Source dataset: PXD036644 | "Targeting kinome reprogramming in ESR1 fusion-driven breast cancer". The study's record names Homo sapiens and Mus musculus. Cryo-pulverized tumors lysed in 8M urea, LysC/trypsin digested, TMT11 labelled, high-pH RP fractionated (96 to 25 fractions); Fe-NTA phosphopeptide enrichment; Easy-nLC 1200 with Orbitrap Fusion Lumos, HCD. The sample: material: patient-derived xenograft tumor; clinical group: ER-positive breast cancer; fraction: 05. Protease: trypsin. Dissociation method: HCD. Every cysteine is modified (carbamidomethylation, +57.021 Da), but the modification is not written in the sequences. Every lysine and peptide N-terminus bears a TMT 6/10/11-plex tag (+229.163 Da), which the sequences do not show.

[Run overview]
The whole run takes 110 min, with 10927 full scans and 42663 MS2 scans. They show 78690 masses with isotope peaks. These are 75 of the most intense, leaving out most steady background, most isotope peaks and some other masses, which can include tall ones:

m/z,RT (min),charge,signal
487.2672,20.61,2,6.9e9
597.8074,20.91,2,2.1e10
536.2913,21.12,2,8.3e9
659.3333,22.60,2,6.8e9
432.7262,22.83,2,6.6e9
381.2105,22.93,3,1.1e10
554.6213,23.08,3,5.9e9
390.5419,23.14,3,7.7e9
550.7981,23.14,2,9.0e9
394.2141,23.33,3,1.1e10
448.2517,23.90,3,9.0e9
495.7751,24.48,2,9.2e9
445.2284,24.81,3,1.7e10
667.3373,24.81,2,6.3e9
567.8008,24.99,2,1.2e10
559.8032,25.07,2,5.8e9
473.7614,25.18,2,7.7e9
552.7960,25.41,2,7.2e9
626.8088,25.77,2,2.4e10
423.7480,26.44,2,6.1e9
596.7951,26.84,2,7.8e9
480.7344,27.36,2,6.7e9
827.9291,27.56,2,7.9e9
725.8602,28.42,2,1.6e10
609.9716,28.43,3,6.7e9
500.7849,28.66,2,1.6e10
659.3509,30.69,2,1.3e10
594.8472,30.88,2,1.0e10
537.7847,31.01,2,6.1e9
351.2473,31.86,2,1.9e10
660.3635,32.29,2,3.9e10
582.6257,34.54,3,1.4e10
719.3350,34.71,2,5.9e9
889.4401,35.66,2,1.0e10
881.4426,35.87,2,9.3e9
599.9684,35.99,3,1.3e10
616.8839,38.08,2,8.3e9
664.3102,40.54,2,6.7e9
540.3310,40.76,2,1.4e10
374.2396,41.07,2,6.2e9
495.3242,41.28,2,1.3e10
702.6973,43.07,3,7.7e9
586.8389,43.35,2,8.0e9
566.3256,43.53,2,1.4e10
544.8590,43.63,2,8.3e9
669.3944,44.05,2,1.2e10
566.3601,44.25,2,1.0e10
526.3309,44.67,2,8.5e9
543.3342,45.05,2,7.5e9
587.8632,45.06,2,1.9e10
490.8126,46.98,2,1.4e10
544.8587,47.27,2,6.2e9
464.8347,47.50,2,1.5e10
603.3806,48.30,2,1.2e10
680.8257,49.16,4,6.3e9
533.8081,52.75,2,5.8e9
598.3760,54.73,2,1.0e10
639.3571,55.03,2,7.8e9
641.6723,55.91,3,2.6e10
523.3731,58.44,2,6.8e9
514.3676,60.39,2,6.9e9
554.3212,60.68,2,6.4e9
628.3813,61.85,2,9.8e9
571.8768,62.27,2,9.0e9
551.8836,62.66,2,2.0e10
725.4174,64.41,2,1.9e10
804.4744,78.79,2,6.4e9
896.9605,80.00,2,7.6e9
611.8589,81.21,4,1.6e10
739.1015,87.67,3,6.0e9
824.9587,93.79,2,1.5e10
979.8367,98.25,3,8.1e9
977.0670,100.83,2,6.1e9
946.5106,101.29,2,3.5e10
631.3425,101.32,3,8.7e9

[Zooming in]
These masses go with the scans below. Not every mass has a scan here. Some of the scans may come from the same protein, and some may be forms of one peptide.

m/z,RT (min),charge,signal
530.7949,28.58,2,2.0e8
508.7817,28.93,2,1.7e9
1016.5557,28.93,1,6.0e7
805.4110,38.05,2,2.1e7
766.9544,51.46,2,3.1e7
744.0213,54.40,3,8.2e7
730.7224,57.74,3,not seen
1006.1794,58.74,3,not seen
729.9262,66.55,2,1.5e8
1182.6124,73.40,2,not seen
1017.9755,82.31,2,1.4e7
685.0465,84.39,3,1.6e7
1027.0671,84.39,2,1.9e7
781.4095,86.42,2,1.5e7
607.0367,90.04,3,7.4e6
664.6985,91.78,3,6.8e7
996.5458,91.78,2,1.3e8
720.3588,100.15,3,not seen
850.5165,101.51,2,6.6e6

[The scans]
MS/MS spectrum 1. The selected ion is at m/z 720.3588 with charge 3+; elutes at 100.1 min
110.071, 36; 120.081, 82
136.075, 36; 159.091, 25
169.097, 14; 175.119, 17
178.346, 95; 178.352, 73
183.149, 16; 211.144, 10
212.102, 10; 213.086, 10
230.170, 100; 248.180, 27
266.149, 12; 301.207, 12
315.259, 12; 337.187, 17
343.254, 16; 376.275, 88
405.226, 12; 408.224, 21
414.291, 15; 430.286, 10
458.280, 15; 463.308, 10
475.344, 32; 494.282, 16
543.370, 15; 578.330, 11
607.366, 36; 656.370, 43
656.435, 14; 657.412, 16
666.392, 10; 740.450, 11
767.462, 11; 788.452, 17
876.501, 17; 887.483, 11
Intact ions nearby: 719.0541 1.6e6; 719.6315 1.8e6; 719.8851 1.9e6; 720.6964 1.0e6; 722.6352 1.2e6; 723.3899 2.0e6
Fragment assignments: 175.119: y1 +R, 430.286: b2 +SL, 543.370: b3 +I, 657.412: b4 +N, 788.452: b5 +M, 110.071: imm H, 230.170: tag ion
Peptide matches:
1. SLINMVLDHVEDMEER, probability 0.90
Protein: DNA excision repair protein ERCC-6-like (ERCC6L, Q2NKX8)

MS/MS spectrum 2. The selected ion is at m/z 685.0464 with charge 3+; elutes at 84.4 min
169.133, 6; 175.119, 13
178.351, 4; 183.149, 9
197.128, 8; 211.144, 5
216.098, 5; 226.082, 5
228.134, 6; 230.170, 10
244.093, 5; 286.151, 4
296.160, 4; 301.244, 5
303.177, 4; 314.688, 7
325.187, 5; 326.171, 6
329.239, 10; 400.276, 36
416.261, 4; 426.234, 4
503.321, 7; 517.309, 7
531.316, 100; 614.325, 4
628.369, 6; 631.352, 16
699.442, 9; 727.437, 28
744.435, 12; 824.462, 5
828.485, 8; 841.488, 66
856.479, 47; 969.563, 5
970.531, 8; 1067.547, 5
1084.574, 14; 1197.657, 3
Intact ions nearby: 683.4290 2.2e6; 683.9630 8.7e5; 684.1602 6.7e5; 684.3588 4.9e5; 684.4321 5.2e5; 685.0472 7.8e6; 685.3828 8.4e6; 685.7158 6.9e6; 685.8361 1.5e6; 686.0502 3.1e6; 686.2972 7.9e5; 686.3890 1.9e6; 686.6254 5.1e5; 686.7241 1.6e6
Fragment assignments: 175.119: y1 +R, 303.177: y2 +Q, 416.261: y3 +L, 517.309: y4 +T, 631.352: y5 +N, 744.435: y6 +L, 841.488: y7 +P, 970.531: y8 +E, 1084.574: y9 +N, 1197.657: y10 +L, 329.239: b1 +V, 400.276: b2 +A, 531.316: b3 +M, 628.369: b4 +P, 727.437: b5 +V, 856.479: b6 +E, 969.563: b7 +L, 286.151: y2-NH3, 614.325: y5-NH3, 824.462: y7-NH3, 1067.547: y9-NH3, 301.244: a1, 503.321: a3, 699.442: a5, 828.485: a6, 169.133: internal PV-CO, 183.149: internal PL-CO, 197.128: internal PV, 211.144: internal PL, 216.098: internal NT, 226.082: internal NE-H2O, 228.134: internal LN, 244.093: internal NE, 325.187: internal PLN, 326.171: internal PVE, 426.234: internal PLNT, 230.170: tag ion
Peptide matches:
1. VAMPVELNEPLNTLQR, probability 0.99
Protein: Oxysterol-binding protein-related protein 3 (OSBPL3, Q9H4L5)

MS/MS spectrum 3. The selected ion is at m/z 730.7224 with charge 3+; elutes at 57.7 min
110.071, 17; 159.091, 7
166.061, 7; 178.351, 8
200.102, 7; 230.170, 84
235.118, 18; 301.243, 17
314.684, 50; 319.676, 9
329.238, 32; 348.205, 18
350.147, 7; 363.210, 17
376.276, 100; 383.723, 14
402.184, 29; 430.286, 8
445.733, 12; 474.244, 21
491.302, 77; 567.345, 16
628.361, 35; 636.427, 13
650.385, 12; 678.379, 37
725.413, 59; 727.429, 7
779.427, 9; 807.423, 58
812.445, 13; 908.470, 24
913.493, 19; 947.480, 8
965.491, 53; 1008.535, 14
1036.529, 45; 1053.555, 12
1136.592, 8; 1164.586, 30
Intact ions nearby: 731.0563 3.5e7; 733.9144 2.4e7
Fragment assignments: 376.276: y1 +K, 491.302: y2 +D, 628.361: y3 +H, 314.684: y3(2+), 725.413: y4 +P, 363.210: y4(2+), 812.445: y5 +S, 913.493: y6 +T, 329.238: b1 +V, 678.379: b3 +YW, 807.423: b4 +E, 908.470: b5 +T, 965.491: b6 +G, 1036.529: b7 +A, 1164.586: b8 +Q, 947.480: b6-H2O, 301.243: a1, 650.385: a3, 779.427: a4, 1008.535: a7, 1136.592: a8, 200.102: internal AQ, 235.118: internal PH, 350.147: internal YW, 110.071: imm H, 159.091: imm W, 230.170: tag ion
Peptide matches:
1. VYWETGAQITSPHDK, probability 0.99
Protein: Glucose 1,6-bisphosphate synthase (PGM2L1, Q6PCE3)

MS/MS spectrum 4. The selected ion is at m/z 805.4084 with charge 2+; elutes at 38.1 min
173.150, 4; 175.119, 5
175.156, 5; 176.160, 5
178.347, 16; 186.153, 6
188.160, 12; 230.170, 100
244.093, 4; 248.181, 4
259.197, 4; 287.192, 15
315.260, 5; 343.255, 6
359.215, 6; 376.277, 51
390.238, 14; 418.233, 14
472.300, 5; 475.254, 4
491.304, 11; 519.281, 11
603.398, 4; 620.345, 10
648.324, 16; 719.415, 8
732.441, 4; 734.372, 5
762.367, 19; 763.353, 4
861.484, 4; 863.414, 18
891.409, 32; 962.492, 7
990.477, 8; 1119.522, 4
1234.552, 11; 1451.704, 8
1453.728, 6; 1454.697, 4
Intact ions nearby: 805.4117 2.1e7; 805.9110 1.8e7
Fragment assignments: 376.277: y1 +K, 491.304: y2 +D, 620.345: y3 +E, 719.415: y4 +V, 287.192: b1 +G, 418.233: b2 +M, 519.281: b3 +T, 648.324: b4 +E, 762.367: b5 +N, 891.409: b6 +E, 990.477: b7 +V, 1119.522: b8 +E, 1234.552: b9 +D, 259.197: a1, 390.238: a2, 734.372: a5, 863.414: a6, 244.093: internal EN, 230.170: tag ion
Peptide matches:
1. GMTENEVEDK, probability 0.99
Protein: Cullin-2 (Cul2, Q9D4H8, Mus musculus)

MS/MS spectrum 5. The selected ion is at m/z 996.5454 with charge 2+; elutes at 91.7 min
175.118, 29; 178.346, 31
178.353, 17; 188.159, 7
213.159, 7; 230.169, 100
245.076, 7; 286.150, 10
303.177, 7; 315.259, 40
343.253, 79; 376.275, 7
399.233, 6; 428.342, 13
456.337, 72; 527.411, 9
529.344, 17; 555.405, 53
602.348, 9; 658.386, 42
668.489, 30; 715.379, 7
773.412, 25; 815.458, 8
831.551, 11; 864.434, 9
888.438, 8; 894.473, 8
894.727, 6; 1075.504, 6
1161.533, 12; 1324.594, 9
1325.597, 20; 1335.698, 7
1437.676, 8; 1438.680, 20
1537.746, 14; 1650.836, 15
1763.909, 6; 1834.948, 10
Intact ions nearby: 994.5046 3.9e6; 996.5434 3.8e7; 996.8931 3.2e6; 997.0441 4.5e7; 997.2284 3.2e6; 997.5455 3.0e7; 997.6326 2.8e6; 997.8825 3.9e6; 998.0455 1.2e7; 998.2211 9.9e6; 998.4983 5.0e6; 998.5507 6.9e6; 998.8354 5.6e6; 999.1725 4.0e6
Fragment assignments: 175.118: y1 +R, 303.177: y2 +Q, 529.344: y4 +LL, 658.386: y5 +E, 773.412: y6 +D, 888.438: y7 +D, 1161.533: y10 +SGE, 1324.594: y11 +Y, 1437.676: y12 +L, 343.253: b1 +L, 456.337: b2 +L, 555.405: b3 +V, 668.489: b4 +L, 831.551: b5 +Y, 286.150: y2-NH3, 399.233: y3-NH3, 315.259: a1, 428.342: a2, 527.411: a3, 213.159: internal LV, 245.076: internal ED, 230.169: tag ion
Peptide matches:
1. LLVLYSGEDDELLQR, probability 0.99
Protein: Protein unc-45 homolog A (UNC45A, Q9H3U1)

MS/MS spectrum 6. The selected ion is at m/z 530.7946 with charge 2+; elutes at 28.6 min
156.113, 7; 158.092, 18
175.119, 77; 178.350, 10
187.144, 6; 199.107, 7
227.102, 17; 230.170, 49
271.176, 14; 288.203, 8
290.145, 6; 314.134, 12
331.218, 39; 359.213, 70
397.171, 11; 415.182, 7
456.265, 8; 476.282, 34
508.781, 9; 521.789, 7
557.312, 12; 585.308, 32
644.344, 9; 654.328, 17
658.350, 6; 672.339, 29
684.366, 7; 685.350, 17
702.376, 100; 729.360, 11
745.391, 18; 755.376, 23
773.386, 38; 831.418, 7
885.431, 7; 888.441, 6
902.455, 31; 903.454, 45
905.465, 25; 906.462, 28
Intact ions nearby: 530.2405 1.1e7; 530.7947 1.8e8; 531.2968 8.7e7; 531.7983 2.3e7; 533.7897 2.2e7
Fragment assignments: 175.119: y1 +R, 288.203: y2 +L, 476.282: y4 +ST, 702.376: y6 +PE, 359.213: b1 +E, 456.265: b2 +P, 585.308: b3 +E, 672.339: b4 +S, 773.386: b5 +T, 158.092: y1-NH3, 271.176: y2-NH3, 684.366: y6-H2O, 685.350: y6-NH3, 654.328: b4-H2O, 755.376: b5-H2O, 331.218: a1, 557.312: a3, 644.344: a4, 745.391: a5, 521.789: prec-H2O(2+), 199.107: internal PE-CO, 227.102: internal PE, 314.134: internal PES, 415.182: internal PEST, 230.170: tag ion
Peptide matches:
1. EPESTLR, probability 0.99
Protein: RNA-binding protein 25 (RBM25, P49756)

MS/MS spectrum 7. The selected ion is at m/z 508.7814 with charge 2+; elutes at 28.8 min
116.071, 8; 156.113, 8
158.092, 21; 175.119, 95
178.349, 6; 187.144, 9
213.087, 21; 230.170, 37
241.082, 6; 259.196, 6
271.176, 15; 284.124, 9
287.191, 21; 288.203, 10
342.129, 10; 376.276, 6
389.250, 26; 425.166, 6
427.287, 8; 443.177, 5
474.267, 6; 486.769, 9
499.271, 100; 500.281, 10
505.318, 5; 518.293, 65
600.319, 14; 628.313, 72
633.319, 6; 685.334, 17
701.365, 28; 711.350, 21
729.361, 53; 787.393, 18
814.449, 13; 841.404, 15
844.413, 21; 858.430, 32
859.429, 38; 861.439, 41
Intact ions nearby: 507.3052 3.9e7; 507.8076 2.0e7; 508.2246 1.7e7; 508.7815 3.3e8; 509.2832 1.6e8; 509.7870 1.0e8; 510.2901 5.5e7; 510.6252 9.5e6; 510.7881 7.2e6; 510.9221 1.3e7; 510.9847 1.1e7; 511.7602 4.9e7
Fragment assignments: 175.119: y1 +R, 288.203: y2 +L, 389.250: y3 +T, 518.293: y4 +E, 633.319: y5 +D, 287.191: b1 +G, 499.271: b3 +PD, 628.313: b4 +E, 729.361: b5 +T, 158.092: y1-NH3, 271.176: y2-NH3, 500.281: y4-H2O, 711.350: b5-H2O, 259.196: a1, 600.319: a4, 701.365: a5, 213.087: internal PD, 342.129: internal PDE, 443.177: internal PDET, 230.170: tag ion
Peptide matches:
1. GPDETLR, probability 0.99
Protein: Bifunctional phosphoribosylaminoimidazole carboxylase/phosphoribosylaminoimidazole succinocarboxamide synthetase (PAICS, P22234)

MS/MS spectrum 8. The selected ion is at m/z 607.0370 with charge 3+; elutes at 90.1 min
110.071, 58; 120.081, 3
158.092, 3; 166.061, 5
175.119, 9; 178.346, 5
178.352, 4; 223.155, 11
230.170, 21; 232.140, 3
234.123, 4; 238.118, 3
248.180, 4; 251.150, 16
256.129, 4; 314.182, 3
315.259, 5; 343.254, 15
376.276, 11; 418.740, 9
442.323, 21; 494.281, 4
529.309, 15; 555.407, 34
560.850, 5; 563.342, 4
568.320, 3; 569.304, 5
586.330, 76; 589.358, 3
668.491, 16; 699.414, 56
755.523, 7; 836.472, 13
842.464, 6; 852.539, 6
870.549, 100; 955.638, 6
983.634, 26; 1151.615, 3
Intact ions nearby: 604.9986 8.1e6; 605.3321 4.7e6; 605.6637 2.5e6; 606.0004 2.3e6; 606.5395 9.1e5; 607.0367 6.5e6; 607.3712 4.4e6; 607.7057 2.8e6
Fragment assignments: 175.119: y1 +R, 232.140: y2 +G, 529.309: y5 +PTV, 586.330: y6 +G, 699.414: y7 +L, 836.472: y8 +H, 418.740: y8(2+), 1151.615: y11 +SDI, 343.254: b1 +I, 442.323: b2 +V, 555.407: b3 +L, 668.491: b4 +L, 755.523: b5 +S, 870.549: b6 +D, 983.634: b7 +I, 560.850: b8(2+) +H, 158.092: y1-NH3, 314.182: y3-NH3, 568.320: y6-H2O, 569.304: y6-NH3, 852.539: b6-H2O, 315.259: a1, 955.638: a7, 223.155: internal IH-CO, 238.118: internal GPT-H2O, 251.150: internal IH, 256.129: internal GPT, 110.071: imm H, 230.170: tag ion
Peptide matches:
1. IVLLSDIHLGPTVGR, probability 0.99
Protein: Transmembrane protein with metallophosphoesterase domain (TMPPE, Q6ZT21)

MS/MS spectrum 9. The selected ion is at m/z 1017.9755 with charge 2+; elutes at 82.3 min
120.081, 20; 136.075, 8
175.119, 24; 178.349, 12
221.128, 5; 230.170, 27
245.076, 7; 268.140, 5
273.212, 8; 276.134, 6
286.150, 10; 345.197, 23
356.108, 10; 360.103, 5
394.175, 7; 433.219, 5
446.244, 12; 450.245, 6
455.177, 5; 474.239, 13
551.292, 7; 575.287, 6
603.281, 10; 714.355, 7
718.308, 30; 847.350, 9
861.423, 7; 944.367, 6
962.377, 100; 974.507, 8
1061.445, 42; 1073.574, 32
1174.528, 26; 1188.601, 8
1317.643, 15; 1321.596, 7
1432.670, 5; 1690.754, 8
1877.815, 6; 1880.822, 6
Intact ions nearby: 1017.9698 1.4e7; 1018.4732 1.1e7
Fragment assignments: 175.119: y1 +R, 450.245: y3 +FQ, 551.292: y4 +T, 714.355: y5 +Y, 861.423: y6 +F, 974.507: y7 +L, 1073.574: y8 +V, 1188.601: y9 +D, 1317.643: y10 +E, 1432.670: y11 +D, 1690.754: y13 +EE, 345.197: b1 +D, 474.239: b2 +E, 603.281: b3 +E, 718.308: b4 +D, 847.350: b5 +E, 962.377: b6 +D, 1061.445: b7 +V, 1174.528: b8 +L, 1321.596: b9 +F, 286.150: y2-NH3, 433.219: y3-NH3, 944.367: b6-H2O, 446.244: a2, 575.287: a3, 245.076: internal ED, 276.134: internal FQ, 360.103: internal DED, 120.081: imm F, 136.075: imm Y, 230.170: tag ion
Peptide matches:
1. DEEDEDVLFYTFQR, probability 0.99
Protein: Prolyl endopeptidase-like (PREPL, Q4J6C6)

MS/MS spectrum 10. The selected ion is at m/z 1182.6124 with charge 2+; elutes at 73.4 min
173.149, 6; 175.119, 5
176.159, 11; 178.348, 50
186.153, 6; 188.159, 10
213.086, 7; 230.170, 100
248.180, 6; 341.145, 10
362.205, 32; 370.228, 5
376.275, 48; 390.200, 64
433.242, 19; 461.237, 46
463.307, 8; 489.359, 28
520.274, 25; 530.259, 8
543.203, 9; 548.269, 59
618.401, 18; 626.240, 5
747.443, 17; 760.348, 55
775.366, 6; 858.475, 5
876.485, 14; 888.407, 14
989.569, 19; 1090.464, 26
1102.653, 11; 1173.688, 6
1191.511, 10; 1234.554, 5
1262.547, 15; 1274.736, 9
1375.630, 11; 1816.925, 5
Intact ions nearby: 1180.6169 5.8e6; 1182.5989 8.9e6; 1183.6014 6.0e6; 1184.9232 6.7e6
Fragment assignments: 376.275: y1 +K, 489.359: y2 +L, 618.401: y3 +E, 747.443: y4 +E, 876.485: y5 +E, 989.569: y6 +L, 1102.653: y7 +L, 1173.688: y8 +A, 1274.736: y9 +T, 1816.925: y14, 390.200: b1 +C, 461.237: b2 +A, 548.269: b3 +S, 760.348: b5 +PD, 888.407: b6 +Q, 1090.464: b8 +SD, 1191.511: b9 +T, 1262.547: b10 +A, 1375.630: b11 +L, 858.475: y5-H2O, 530.259: b3-H2O, 362.205: a1, 433.242: a2, 520.274: a3, 1234.554: a10, 213.086: internal PD, 341.145: internal PDQ, 543.203: internal PDQSD, 230.170: tag ion
Peptide matches:
1. CASPDQSDTALLEEELK, probability 0.90
Protein: Glucose 1,6-bisphosphate synthase (PGM2L1, Q6PCE3)

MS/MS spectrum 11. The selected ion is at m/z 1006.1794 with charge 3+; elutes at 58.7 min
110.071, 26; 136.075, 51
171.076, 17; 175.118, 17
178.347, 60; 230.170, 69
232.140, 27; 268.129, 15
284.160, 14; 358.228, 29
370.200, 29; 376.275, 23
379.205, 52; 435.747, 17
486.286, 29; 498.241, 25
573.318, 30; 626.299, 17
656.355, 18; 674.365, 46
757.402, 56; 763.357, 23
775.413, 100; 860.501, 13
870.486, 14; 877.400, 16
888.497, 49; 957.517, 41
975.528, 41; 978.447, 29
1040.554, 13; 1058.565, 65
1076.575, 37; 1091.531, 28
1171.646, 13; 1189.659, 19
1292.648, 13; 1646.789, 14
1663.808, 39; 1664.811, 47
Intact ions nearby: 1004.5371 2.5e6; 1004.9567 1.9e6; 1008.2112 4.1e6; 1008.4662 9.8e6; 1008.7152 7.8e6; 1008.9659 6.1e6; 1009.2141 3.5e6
Fragment assignments: 175.118: y1 +R, 232.140: y2 +G, 498.241: y4 +HE, 626.299: y5 +Q, 763.357: y6 +H, 877.400: y7 +N, 978.447: y8 +T, 1091.531: y9 +L, 1663.808: y15, 358.228: b1 +Q, 486.286: b2 +Q, 573.318: b3 +S, 674.365: b4 +T, 775.413: b5 +T, 888.497: b6 +L, 975.528: b7 +S, 1076.575: b8 +T, 1189.659: b9 +L, 1646.789: y15-NH3, 656.355: b4-H2O, 757.402: b5-H2O, 870.486: b6-H2O, 957.517: b7-H2O, 1058.565: b8-H2O, 1171.646: b9-H2O, 860.501: a6, 110.071: imm H, 136.075: imm Y, 230.170: tag ion, 1664.811: y15 isotope
Peptide matches:
1. QQSTTLSTLYPSTSSLLTNHQHEGR isolated at M+1, probability 0.99
Protein: Signal transducing adapter molecule 1 (STAM, Q92783)

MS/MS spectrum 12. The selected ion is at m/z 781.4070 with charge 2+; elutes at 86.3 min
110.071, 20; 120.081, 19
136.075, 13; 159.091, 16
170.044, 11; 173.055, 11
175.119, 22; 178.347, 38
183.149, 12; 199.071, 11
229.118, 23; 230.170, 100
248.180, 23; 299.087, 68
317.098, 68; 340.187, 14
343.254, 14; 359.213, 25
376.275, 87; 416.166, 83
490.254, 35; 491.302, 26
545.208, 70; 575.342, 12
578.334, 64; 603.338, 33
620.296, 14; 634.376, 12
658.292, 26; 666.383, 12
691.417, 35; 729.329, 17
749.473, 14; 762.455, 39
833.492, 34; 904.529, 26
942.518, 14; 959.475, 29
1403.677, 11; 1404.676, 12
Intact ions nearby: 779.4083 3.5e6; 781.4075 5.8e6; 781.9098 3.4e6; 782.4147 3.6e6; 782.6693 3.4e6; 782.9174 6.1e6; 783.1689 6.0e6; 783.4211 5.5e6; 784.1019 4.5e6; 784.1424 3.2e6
Fragment assignments: 175.119: y1 +R, 620.296: y4 +WVC, 959.475: y7 +PIE, 359.213: b1 +E, 490.254: b2 +M, 603.338: b3 +I, 942.518: b6 +PIE, 575.342: a3, 159.091: imm W, 230.170: tag ion
Peptide matches:
1. EMIPIEWVCR, probability 0.99
Protein: Bifunctional phosphoribosylaminoimidazole carboxylase/phosphoribosylaminoimidazole succinocarboxamide synthetase (PAICS, P22234)

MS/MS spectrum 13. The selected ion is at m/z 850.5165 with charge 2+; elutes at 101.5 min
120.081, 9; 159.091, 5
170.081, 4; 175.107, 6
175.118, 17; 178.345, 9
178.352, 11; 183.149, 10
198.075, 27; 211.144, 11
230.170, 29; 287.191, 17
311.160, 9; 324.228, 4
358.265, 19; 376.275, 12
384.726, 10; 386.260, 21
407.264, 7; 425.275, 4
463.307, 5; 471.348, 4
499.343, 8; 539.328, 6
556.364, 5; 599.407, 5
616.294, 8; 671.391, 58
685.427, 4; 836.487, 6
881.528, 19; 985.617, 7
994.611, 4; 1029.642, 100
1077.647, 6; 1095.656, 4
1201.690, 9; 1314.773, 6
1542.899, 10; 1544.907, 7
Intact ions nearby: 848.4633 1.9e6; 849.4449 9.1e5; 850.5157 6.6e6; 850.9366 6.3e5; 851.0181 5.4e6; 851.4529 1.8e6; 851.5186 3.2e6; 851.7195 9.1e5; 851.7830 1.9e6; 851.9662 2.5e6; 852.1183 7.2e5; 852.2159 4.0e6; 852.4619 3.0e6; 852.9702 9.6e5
Fragment assignments: 175.118: y1 +R, 1029.642: y9, 1201.690: y11 +GD, 1314.773: y12 +I, 287.191: b1 +G, 386.260: b2 +V, 499.343: b3 +I, 556.364: b4 +G, 671.391: b5 +D, 881.528: b7 +PL, 994.611: b8 +L, 1095.656: b9 +T, 1077.647: b9-H2O, 358.265: a2, 471.348: a3, 183.149: internal PL-CO, 211.144: internal PL, 324.228: internal PLL, 425.275: internal PLLT, 685.427: internal PLLTLF, 120.081: imm F, 230.170: tag ion
Peptide matches:
1. GVIGDPLLTLFVAR, probability 0.99
Protein: U11/U12 small nuclear ribonucleoprotein 35 kDa protein (SNRNP35, Q16560)

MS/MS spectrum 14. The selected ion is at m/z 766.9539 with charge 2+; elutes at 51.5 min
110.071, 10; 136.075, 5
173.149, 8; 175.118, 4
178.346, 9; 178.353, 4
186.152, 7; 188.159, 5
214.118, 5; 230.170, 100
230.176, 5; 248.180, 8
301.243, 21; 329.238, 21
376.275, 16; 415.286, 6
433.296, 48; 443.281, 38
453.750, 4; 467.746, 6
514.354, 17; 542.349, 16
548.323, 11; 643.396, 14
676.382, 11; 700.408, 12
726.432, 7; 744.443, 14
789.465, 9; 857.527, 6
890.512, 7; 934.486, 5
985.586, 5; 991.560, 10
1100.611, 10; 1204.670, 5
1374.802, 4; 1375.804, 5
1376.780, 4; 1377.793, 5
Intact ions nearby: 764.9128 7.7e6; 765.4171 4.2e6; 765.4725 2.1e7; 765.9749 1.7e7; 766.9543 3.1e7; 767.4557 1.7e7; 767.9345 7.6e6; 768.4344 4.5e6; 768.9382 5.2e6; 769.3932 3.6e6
Fragment assignments: 376.275: y1 +K, 433.296: y2 +G, 548.323: y3 +D, 676.382: y4 +Q, 789.465: y5 +L, 890.512: y6 +T, 991.560: y7 +T, 1204.670: y9 +NV, 329.238: b1 +V, 443.281: b2 +N, 542.349: b3 +V, 643.396: b4 +T, 744.443: b5 +T, 857.527: b6 +L, 985.586: b7 +Q, 1100.611: b8 +D, 726.432: b5-H2O, 301.243: a1, 415.286: a2, 514.354: a3, 214.118: internal NV, 230.170: tag ion
Peptide matches:
1. VNVTTLQDGK, probability 0.99
Protein: DNA excision repair protein ERCC-6-like (ERCC6L, Q2NKX8)

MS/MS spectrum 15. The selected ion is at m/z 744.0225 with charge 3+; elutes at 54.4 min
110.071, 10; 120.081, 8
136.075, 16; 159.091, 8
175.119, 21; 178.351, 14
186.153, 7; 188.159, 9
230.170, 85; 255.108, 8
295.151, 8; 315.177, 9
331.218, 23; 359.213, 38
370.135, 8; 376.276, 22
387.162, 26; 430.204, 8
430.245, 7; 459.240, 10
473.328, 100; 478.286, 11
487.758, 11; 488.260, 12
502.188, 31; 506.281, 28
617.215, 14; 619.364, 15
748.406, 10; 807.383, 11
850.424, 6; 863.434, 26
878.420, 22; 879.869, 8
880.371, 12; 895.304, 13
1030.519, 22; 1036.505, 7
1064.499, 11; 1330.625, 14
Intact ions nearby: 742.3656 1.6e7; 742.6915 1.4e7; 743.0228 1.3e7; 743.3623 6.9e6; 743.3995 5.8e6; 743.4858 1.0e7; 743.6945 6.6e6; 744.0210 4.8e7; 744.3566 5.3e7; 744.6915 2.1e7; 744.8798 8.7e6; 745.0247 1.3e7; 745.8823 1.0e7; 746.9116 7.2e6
Fragment assignments: 376.276: y1 +K, 473.328: y2 +P, 430.245: y5(2+) +RDD, 487.758: y6(2+) +D, 359.213: b1 +E, 506.281: b2 +F, 619.364: b3 +L, 748.406: b4 +E, 863.434: b5 +D, 331.218: a1, 478.286: a2, 387.162: internal DDR, 502.188: internal DDDR, 120.081: imm F, 136.075: imm Y, 230.170: tag ion, 488.260: y6(2+) isotope
Peptide matches:
1. EFLEDYDDDRDDPK, probability 0.99
Protein: RNA-binding protein 25 (RBM25, P49756)

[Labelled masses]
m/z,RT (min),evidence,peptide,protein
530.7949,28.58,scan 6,EPESTLR,RBM25
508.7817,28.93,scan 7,GPDETLR,PAICS
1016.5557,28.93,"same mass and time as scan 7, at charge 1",GPDETLR,PAICS
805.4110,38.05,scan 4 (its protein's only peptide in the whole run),GMTENEVEDK,Cul2 (rests on one peptide)
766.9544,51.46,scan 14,VNVTTLQDGK,ERCC6L
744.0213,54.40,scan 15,EFLEDYDDDRDDPK,RBM25
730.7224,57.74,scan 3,VYWETGAQITSPHDK,PGM2L1
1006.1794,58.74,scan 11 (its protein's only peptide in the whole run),QQSTTLSTLYPSTSSLLTNHQHEGR isolated at M+1,STAM (rests on one peptide)
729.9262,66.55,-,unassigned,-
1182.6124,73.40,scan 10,CASPDQSDTALLEEELK,PGM2L1
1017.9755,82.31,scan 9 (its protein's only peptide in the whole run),DEEDEDVLFYTFQR,PREPL (rests on one peptide)
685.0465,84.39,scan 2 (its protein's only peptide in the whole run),VAMPVELNEPLNTLQR,OSBPL3 (rests on one peptide)
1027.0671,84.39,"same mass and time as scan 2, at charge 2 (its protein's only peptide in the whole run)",VAMPVELNEPLNTLQR,OSBPL3 (rests on one peptide)
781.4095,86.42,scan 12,EMIPIEWVCR,PAICS
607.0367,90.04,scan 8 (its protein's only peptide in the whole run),IVLLSDIHLGPTVGR,TMPPE (rests on one peptide)
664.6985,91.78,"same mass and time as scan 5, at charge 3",LLVLYSGEDDELLQR,UNC45A
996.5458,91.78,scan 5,LLVLYSGEDDELLQR,UNC45A
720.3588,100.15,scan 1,SLINMVLDHVEDMEER,ERCC6L
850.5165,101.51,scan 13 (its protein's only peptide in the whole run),GVIGDPLLTLFVAR,SNRNP35 (rests on one peptide)

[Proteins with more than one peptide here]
- Scans 1 and 14: 2 peptides of DNA excision repair protein ERCC-6-like (ERCC6L, Q2NKX8). These scans cover residues 794-803 and 1098-1113 of its 1250 residues.
- Scans 3 and 10: 2 peptides of Glucose 1,6-bisphosphate synthase (PGM2L1, Q6PCE3). These scans cover residues 186-200 and 583-599 of its 622 residues.
- Scans 6 and 15: 2 peptides of RNA-binding protein 25 (RBM25, P49756). These scans cover residues 136-142 and 498-511 of its 843 residues.
- Scans 7 and 12: 2 peptides of Bifunctional phosphoribosylaminoimidazole carboxylase/phosphoribosylaminoimidazole succinocarboxamide synthetase (PAICS, P22234). These scans cover residues 92-101 and 305-311 of its 425 residues.